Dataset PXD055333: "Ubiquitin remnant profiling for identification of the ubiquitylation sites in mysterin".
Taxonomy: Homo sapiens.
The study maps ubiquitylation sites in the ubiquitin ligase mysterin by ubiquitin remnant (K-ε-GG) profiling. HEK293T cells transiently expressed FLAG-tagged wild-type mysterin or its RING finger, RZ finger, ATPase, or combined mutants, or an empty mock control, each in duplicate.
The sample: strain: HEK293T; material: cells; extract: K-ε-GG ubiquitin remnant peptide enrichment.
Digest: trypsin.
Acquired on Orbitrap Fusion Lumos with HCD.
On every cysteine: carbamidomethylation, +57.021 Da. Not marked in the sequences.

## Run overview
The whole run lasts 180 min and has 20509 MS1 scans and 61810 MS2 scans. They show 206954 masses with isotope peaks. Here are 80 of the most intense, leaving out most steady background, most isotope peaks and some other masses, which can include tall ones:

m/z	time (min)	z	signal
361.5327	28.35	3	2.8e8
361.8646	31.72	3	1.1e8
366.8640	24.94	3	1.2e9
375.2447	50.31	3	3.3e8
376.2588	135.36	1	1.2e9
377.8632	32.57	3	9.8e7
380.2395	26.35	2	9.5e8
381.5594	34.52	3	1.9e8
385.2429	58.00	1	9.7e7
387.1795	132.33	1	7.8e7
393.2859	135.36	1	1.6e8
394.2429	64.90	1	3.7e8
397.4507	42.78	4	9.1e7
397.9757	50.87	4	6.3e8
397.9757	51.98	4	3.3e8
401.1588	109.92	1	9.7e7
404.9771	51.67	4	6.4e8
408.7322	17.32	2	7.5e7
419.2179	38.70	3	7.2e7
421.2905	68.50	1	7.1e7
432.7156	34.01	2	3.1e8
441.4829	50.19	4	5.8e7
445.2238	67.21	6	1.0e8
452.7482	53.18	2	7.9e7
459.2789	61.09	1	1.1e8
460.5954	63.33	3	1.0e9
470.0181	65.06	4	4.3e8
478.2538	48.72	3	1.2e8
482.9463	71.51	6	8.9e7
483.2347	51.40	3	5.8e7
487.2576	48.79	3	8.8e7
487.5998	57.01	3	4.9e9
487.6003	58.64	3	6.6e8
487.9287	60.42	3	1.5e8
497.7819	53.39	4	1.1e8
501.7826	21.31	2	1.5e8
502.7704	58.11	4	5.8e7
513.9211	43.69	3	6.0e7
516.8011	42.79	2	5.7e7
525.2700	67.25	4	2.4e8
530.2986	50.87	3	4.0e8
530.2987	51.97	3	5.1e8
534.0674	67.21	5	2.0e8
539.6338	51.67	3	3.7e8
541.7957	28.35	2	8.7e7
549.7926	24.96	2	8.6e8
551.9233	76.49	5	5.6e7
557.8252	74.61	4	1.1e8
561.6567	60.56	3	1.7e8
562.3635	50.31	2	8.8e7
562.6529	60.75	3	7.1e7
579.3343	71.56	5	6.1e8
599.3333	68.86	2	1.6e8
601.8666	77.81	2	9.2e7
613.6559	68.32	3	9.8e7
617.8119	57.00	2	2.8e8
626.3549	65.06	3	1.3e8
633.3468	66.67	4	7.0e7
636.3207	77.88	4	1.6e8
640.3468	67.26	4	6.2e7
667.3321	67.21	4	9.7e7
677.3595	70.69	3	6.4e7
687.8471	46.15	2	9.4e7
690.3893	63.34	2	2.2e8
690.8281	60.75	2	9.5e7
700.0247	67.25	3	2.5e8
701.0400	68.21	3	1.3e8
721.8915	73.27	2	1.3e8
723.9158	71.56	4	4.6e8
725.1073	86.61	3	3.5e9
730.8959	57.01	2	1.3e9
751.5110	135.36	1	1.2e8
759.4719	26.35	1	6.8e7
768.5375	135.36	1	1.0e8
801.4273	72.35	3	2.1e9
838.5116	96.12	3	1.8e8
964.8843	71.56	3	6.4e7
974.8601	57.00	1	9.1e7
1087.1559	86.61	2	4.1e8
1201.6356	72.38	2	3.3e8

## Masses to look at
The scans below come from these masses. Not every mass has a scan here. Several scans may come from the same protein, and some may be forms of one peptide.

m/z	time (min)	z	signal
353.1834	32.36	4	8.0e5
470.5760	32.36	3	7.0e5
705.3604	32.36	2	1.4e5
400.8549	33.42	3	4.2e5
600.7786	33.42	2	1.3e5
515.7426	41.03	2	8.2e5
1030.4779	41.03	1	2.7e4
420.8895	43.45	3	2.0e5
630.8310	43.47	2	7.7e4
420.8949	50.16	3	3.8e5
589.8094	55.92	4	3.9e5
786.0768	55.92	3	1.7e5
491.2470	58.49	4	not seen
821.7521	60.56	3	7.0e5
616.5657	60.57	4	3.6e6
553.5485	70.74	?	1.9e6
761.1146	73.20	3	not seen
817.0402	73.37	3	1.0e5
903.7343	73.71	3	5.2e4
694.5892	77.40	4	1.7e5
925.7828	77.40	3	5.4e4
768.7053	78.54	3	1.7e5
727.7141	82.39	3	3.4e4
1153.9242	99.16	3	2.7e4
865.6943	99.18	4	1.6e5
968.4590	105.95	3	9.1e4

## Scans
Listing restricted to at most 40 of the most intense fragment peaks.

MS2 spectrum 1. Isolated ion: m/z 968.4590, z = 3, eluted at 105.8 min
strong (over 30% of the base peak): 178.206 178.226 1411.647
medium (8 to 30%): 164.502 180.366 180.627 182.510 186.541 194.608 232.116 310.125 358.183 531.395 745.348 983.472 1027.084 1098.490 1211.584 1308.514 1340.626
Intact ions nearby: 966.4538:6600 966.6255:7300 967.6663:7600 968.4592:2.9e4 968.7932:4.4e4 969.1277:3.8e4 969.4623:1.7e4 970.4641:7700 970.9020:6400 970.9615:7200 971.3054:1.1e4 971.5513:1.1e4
Peak labels: 1098.490 -> y9, 1211.584 -> y10, 1340.626 -> y11, 983.472 -> y8
First choice: ACSLAK[GG]TAFDEAIAELDTLNEESYK [0.60]
From: 14-3-3 protein beta/alpha (YWHAB, P31946), if the peptide is right

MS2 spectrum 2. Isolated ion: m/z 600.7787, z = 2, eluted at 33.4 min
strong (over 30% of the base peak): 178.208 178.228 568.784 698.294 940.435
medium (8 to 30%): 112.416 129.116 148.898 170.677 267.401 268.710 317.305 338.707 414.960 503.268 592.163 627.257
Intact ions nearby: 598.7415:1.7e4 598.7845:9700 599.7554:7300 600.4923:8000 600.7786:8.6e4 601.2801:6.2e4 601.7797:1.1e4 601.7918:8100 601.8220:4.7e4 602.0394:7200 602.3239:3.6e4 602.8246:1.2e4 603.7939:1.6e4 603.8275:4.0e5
Peak labels: 940.435 -> y6, 698.294 -> y5, 568.784 -> p-CH4SO(2+), 627.257 -> y4, 503.268 -> b3
First choice: LM[Oxidation]K[GG]AYCER [0.90]
From: Small ubiquitin-related modifier 2 (SUMO2, P61956) (or a close relative)

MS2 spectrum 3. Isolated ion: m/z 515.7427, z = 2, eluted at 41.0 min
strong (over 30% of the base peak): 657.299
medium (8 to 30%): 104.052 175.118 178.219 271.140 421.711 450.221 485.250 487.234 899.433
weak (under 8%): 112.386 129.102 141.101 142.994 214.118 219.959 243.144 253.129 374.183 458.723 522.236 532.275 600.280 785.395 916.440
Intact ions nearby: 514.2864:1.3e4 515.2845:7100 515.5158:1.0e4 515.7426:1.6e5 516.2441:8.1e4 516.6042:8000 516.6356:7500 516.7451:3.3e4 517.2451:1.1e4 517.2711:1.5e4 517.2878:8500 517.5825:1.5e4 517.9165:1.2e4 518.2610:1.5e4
Peak labels: 657.299 -> y5, 899.433 -> y6, 485.250 -> y3, 450.221 -> y6(2+), 104.052 -> imm M, 175.118 -> y1, 600.280 -> y4, 374.183 -> b2
First choice: MK[GG]GDYFR [0.99]
From: 14-3-3 protein beta/alpha (YWHAB, P31946) (or a close relative)

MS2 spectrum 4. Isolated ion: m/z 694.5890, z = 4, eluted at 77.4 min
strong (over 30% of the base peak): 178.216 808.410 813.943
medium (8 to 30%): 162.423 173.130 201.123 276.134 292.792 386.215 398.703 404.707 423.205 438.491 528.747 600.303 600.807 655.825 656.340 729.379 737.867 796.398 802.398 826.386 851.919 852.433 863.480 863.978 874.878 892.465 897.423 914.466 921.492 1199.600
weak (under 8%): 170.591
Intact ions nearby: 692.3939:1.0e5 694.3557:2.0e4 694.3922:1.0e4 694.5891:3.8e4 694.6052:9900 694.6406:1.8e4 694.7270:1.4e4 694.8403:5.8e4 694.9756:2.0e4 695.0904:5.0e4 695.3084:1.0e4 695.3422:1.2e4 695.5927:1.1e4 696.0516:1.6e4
Peak labels: 808.410 -> y7, 921.492 -> y8, 737.867 -> y12(2+), 1199.600 -> y10, 404.707 -> y7(2+), 528.747 -> b8-NH3(2+), 398.703 -> b6-H2O(2+), 386.215 -> y3, 851.919 -> y14(2+), 796.398 -> b6-H2O, 276.134 -> int. FQ, 600.807 -> y10(2+) isotope, 423.205 -> int. FQF, 655.825 -> y11-NH3(2+), 600.303 -> y10(2+)
First choice: QLK[GG]DNTCVVEFQFMLPTSHPNR [0.90]
From: Acetyl-CoA carboxylase 1 (ACACA, Q13085)

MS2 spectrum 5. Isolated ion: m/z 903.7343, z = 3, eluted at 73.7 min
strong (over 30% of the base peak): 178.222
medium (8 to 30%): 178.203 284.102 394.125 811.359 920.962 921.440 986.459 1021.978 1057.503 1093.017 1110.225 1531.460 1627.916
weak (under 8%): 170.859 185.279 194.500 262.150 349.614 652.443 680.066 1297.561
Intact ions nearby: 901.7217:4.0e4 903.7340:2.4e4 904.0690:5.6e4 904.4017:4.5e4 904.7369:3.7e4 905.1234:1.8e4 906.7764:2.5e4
Peak labels: 1057.503 -> y18(2+), 1021.978 -> y17(2+), 1093.017 -> y19(2+), 394.125 -> b3, 986.459 -> y16(2+), 811.359 -> b14-H2O(2+)
First choice: YDDMAAAMK[GG]AVTEQGHELSNEER [0.60]
From: 14-3-3 protein beta/alpha (YWHAB, P31946), if the peptide is right

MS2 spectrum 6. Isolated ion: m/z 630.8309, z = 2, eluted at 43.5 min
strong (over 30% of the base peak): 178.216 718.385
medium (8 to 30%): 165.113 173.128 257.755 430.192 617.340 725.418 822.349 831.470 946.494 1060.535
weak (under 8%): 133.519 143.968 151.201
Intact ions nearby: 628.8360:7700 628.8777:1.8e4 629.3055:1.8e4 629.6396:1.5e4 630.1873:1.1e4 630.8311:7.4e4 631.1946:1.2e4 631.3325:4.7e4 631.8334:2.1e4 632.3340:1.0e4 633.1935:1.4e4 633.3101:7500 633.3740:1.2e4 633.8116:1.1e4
Peak labels: 718.385 -> y5, 173.128 -> a2, 1060.535 -> y8, 946.494 -> y7, 831.470 -> y6, 430.192 -> b4, 617.340 -> y4
First choice: SLNDITAK[GG]ER [0.99]
From: ATP synthase peripheral stalk subunit OSCP, mitochondrial (ATP5PO, P48047)

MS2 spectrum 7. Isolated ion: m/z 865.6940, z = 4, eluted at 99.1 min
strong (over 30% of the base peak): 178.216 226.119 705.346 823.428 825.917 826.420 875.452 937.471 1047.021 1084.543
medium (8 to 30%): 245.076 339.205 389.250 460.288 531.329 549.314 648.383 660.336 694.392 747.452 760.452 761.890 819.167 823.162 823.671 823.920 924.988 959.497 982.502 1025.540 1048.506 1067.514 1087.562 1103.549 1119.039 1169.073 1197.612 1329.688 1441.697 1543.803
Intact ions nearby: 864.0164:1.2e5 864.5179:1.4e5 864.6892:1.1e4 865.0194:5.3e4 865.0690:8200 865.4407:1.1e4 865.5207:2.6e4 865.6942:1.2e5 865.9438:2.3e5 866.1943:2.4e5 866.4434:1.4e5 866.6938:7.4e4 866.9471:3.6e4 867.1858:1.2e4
Peak labels: 1084.543 -> y8, 937.471 -> y7, 875.452 -> y14-H2O(2+), 823.428 -> y6, 1441.697 -> y11, 694.392 -> y5, 761.890 -> y12-H2O(2+), 531.329 -> y4, 1067.514 -> y8-NH3, 460.288 -> y3, 389.250 -> y2, 1197.612 -> y9, 339.205 -> int. LPQ, 823.162 -> y29(4+)
First choice: GLPQLGTLGAGNHYAEIQVVDEIFNEYAAK[GG]K [0.90]
From: RNA-splicing ligase RtcB homolog (RTCB, Q9Y3I0)

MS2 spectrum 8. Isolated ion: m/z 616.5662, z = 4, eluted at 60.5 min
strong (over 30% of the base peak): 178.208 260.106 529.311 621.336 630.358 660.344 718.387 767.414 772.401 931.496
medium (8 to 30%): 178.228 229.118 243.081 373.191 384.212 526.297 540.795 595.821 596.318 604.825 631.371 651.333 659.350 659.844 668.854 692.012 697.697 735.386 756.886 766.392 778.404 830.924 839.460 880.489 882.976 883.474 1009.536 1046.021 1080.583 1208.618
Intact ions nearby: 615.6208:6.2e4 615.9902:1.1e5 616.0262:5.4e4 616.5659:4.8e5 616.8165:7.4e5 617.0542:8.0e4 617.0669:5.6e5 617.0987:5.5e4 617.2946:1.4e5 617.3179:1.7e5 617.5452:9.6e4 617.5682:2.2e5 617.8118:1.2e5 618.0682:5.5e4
Peak labels: 621.336 -> y16(3+), 660.344 -> y12-NH3(2+), 718.387 -> y13(2+), 260.106 -> b2, 630.358 -> y6, 931.496 -> y16(2+), 767.414 -> y7, 529.311 -> y5, 596.318 -> y11-NH3(2+), 540.795 -> y10(2+), 735.386 -> y19(3+), 659.844 -> y12-H2O(2+), 697.697 -> y18(3+), 668.854 -> y12(2+), 1080.583 -> y10, 839.460 -> y14(2+), 659.350 -> y17(3+), 243.081 -> b2-NH3, 604.825 -> y11(2+), 384.212 -> y7(2+), 1009.536 -> y9, 883.474 -> y15(2+) isotope, 526.297 -> int. PSK[GG]V, 595.821 -> y11-H2O(2+), 373.191 -> b3, 229.118 -> int. LD, 882.976 -> y15(2+)
First choice: MQLDNPSK[GG]VQQAELHTGSLPR [0.99]
From: Acetyl-CoA carboxylase 1 (ACACA, Q13085)

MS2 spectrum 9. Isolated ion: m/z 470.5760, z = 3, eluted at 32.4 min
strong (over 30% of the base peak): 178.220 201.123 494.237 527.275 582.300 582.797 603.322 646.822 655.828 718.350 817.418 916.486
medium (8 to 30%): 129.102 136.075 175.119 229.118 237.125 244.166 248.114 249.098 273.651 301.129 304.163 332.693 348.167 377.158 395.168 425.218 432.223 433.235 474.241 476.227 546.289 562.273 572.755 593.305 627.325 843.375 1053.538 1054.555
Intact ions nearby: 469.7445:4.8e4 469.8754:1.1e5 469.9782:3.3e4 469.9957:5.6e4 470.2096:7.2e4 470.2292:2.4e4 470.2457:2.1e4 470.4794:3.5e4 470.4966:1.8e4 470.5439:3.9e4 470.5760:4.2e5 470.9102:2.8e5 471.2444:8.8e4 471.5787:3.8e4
Peak labels: 817.418 -> y6, 718.350 -> y5, 916.486 -> y7, 603.322 -> y4, 646.822 -> y10-H2O(2+), 201.123 -> a2, 527.275 -> y8(2+), 494.237 -> b4, 582.797 -> y9-NH3(2+), 582.300 -> y9-H2O(2+), 655.828 -> y10(2+), 593.305 -> b5, 304.163 -> y2, 175.119 -> y1, 395.168 -> int. EQH, 229.118 -> b2, 377.158 -> int. EQH-H2O, 1053.538 -> y8, 476.227 -> b4-H2O, 273.651 -> y3(2+)
First choice: VEQHVVDGK[GG]ER [0.99]
From: RNA-splicing ligase RtcB homolog (RTCB, Q9Y3I0)

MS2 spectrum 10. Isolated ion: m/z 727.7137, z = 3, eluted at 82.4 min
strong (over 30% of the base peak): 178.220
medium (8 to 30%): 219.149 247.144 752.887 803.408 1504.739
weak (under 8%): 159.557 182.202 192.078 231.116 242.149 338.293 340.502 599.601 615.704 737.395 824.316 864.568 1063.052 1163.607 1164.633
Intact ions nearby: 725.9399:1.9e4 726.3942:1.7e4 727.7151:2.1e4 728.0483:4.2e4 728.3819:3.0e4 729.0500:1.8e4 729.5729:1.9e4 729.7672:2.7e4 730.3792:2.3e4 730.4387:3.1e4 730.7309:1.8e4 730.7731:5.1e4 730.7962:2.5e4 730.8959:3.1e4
Peak labels: 219.149 -> a2, 752.887 -> y12(2+), 803.408 -> y13(2+), 1504.739 -> y12, 247.144 -> b2, 737.395 -> y6
First choice: FVVMVTPEDLK[GG]ANAEYIK [0.45]; FVVMVTPEDLKANAEYIK[GG] [0.15]
From: Acetyl-CoA carboxylase 1 (ACACA, Q13085) (or a close relative), if the peptide is right

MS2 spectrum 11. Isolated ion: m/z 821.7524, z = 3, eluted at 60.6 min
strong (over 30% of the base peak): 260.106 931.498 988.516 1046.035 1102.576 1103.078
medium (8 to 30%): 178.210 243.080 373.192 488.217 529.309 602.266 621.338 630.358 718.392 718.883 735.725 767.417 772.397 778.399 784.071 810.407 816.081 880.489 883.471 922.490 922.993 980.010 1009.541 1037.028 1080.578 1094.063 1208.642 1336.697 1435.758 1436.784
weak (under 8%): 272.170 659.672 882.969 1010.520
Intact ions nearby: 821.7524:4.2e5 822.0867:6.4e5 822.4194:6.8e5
The same neutral mass as scan 8, at another charge and at about the same time. Recurring here: scan 8's y5, y6, y7, y9, y10, y13(2+), y15(2+) and y16(2+).
Peak labels: 931.498 -> y16(2+), 260.106 -> b2, 1103.078 -> y19(2+) isotope, 1102.576 -> y19(2+), 988.516 -> y17(2+), 1046.035 -> y18(2+), 767.417 -> y7, 816.081 -> p-NH3(3+), 1336.697 -> y12, 1208.642 -> y11, 630.358 -> y6, 1094.063 -> y19-NH3(2+), 1080.578 -> y10, 922.993 -> y16-NH3(2+), 529.309 -> y5, 1435.758 -> y13, 1009.541 -> y9, 880.489 -> y8, 718.392 -> y13(2+), 373.192 -> b3, 922.490 -> y16-H2O(2+), 980.010 -> y17-NH3(2+), 243.080 -> b2-NH3, 1037.028 -> y18-H2O(2+), 602.266 -> b5, 488.217 -> b4, 883.471 -> y15(2+) isotope, 272.170 -> y2, 882.969 -> y15(2+)
First choice: MQLDNPSK[GG]VQQAELHTGSLPR [0.99]
From: Acetyl-CoA carboxylase 1 (ACACA, Q13085)

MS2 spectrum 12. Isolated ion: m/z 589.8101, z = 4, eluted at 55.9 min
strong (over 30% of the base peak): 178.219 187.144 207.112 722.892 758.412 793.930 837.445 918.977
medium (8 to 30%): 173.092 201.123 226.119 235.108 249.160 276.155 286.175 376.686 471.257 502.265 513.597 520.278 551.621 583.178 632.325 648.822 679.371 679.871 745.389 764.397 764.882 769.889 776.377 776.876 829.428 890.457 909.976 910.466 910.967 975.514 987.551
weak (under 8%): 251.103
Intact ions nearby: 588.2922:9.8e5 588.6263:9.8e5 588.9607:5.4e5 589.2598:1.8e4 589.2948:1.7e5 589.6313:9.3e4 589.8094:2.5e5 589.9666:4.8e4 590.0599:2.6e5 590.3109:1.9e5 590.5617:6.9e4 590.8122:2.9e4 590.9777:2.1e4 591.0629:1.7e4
Peak labels: 837.445 -> y14(2+), 918.977 -> y15(2+), 207.112 -> a2, 722.892 -> y11(2+), 758.412 -> y12(2+), 793.930 -> y13(2+), 173.092 -> int. AT, 235.108 -> b2, 975.514 -> y16(2+), 502.265 -> b5-H2O, 286.175 -> int. TAL, 276.155 -> y2, 910.967 -> y15-NH3(2+) isotope, 909.976 -> y15-H2O(2+), 632.325 -> y5, 520.278 -> b5, 679.871 -> y10(2+) isotope, 679.371 -> y10(2+), 987.551 -> y8, 910.466 -> y15-NH3(2+), 251.103 -> int. YS
First choice: YATALYSAASK[GG]QNKLEQVEK [0.85]; YATALYSAASKQNK[GG]LEQVEK [0.15]
From: ATP synthase peripheral stalk subunit OSCP, mitochondrial (ATP5PO, P48047)

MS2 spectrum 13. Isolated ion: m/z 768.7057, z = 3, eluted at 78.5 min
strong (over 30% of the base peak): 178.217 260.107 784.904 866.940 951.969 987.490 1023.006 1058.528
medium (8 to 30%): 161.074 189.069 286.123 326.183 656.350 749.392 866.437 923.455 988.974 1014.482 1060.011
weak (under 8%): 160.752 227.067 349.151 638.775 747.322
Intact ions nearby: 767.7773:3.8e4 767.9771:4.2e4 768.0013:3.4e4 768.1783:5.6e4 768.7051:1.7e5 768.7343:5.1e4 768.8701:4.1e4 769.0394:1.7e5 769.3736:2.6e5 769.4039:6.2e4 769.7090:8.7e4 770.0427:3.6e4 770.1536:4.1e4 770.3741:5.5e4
Peak labels: 951.969 -> y16(2+), 987.490 -> y17(2+), 1023.006 -> y18(2+), 1058.528 -> y19(2+), 260.107 -> b3, 866.940 -> y14(2+) isotope, 784.904 -> y13(2+), 189.069 -> b2, 923.455 -> y15(2+), 866.437 -> y14(2+), 749.392 -> y12(2+), 161.074 -> a2, 656.350 -> y11(2+), 1014.482 -> y18-NH3(2+), 349.151 -> int. NYA
First choice: GMAAAGNYAWVNRSSMTFLTR [0.90]
From: RNA-splicing ligase RtcB homolog (RTCB, Q9Y3I0)

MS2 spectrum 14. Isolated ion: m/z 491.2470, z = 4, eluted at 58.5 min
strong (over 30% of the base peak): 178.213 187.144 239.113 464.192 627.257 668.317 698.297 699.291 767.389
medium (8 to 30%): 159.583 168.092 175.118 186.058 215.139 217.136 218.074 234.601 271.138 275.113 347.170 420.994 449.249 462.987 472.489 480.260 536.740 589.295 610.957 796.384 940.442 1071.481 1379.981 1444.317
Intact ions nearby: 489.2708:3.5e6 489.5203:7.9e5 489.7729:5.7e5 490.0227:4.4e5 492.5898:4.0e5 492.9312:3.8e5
Relative to scan 2, this peptide measures about 761.42 Da heavier. The peaks in common include scan 2's y4, y5 and y6.
Peak labels: 627.257 -> y4, 698.297 -> y5, 239.113 -> b2, 464.192 -> y3, 449.249 -> b4, 940.442 -> y6, 1071.481 -> y7, 175.118 -> y1, 159.583 -> b3-H2O(2+)
First choice: HTPLSK[GG]LMK[GG]AYCER [0.80]
From: Small ubiquitin-related modifier 2 (SUMO2, P61956) (or a close relative), if the peptide is right

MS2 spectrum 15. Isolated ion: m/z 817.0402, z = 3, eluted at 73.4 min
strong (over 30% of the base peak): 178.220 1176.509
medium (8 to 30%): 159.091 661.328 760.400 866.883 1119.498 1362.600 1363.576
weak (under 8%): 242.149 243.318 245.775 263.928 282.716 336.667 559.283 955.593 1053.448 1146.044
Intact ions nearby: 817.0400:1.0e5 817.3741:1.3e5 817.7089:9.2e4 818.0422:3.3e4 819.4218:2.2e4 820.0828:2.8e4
Peak labels: 1176.509 -> y9, 866.883 -> y13(2+), 1362.600 -> y10, 159.091 -> imm W, 760.400 -> y5, 661.328 -> y4, 1119.498 -> y8, 1146.044 -> y18(2+)
First choice: GTPLYGQPSWWGDDEVDEK[GG]R [0.90]
From: Centrosomal protein of 170 kDa (CEP170, Q5SW79)

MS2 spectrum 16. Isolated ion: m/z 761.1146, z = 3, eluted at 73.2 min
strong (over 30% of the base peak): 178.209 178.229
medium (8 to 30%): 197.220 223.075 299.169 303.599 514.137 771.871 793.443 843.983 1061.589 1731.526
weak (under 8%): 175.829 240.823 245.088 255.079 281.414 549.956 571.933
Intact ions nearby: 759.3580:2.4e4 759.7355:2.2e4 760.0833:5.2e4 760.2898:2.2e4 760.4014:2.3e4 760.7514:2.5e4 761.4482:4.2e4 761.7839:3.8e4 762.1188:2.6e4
Peak labels: 1061.589 -> y10, 299.169 -> b3
First choice: VAQILKEPK[GG]VAASVLNPYVK [0.35]; VAQILK[GG]EPKVAASVLNPYVK [0.20]
From: ATP synthase peripheral stalk subunit OSCP, mitochondrial (ATP5PO, P48047), if the peptide is right

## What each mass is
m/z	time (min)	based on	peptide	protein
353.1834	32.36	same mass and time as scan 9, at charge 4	VEQHVVDGK[GG]ER	RTCB
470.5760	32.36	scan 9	VEQHVVDGK[GG]ER	RTCB
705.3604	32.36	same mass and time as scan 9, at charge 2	VEQHVVDGK[GG]ER	RTCB
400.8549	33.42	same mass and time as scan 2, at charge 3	LM[Oxidation]K[GG]AYCER	SUMO2 (or a close relative)
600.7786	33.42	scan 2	LM[Oxidation]K[GG]AYCER	SUMO2 (or a close relative)
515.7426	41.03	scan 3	MK[GG]GDYFR	YWHAB (or a close relative)
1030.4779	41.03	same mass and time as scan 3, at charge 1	MK[GG]GDYFR	YWHAB (or a close relative)
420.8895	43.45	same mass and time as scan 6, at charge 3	SLNDITAK[GG]ER	ATP5PO
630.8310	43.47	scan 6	SLNDITAK[GG]ER	ATP5PO
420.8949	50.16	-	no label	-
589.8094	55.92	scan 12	YATALYSAASK[GG]QNKLEQVEK (site uncertain)	ATP5PO
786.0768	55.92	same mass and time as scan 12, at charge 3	YATALYSAASK[GG]QNKLEQVEK (site uncertain)	ATP5PO
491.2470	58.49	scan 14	HTPLSK[GG]LMK[GG]AYCER (uncertain)	SUMO2 (or a close relative), if the peptide is right
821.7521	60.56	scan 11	MQLDNPSK[GG]VQQAELHTGSLPR	ACACA
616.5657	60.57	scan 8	MQLDNPSK[GG]VQQAELHTGSLPR	ACACA
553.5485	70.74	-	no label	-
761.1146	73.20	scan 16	VAQILKEPK[GG]VAASVLNPYVK (only a guess)	ATP5PO, if the peptide is right
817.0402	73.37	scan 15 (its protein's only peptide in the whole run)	GTPLYGQPSWWGDDEVDEK[GG]R	CEP170 (rests on one peptide)
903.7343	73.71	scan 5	YDDMAAAMK[GG]AVTEQGHELSNEER (uncertain)	YWHAB, if the peptide is right
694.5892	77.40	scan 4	QLK[GG]DNTCVVEFQFMLPTSHPNR	ACACA
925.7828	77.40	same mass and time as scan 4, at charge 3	QLK[GG]DNTCVVEFQFMLPTSHPNR	ACACA
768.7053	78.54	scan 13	GMAAAGNYAWVNRSSMTFLTR	RTCB
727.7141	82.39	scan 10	FVVMVTPEDLK[GG]ANAEYIK (only a guess)	ACACA (or a close relative), if the peptide is right
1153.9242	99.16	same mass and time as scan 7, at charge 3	GLPQLGTLGAGNHYAEIQVVDEIFNEYAAK[GG]K	RTCB
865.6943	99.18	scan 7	GLPQLGTLGAGNHYAEIQVVDEIFNEYAAK[GG]K	RTCB
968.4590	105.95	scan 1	ACSLAK[GG]TAFDEAIAELDTLNEESYK (uncertain)	YWHAB, if the peptide is right

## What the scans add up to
- Scans 4, 8 and 11: 2 peptides of Acetyl-CoA carboxylase 1 (ACACA, Q13085). These scans cover residues 818-838 and 1170-1191 of its 2346 residues. Scan 10 may belong here too.
- Scans 6 and 12: 2 peptides of ATP synthase peripheral stalk subunit OSCP, mitochondrial (ATP5PO, P48047). These scans cover residues 41-60 and 91-100 of its 213 residues. Scan 16 may belong here too.
- Scans 7, 9 and 13: 3 peptides of RNA-splicing ligase RtcB homolog (RTCB, Q9Y3I0). These scans cover residues 215-245, 309-329 and 358-368 of its 505 residues.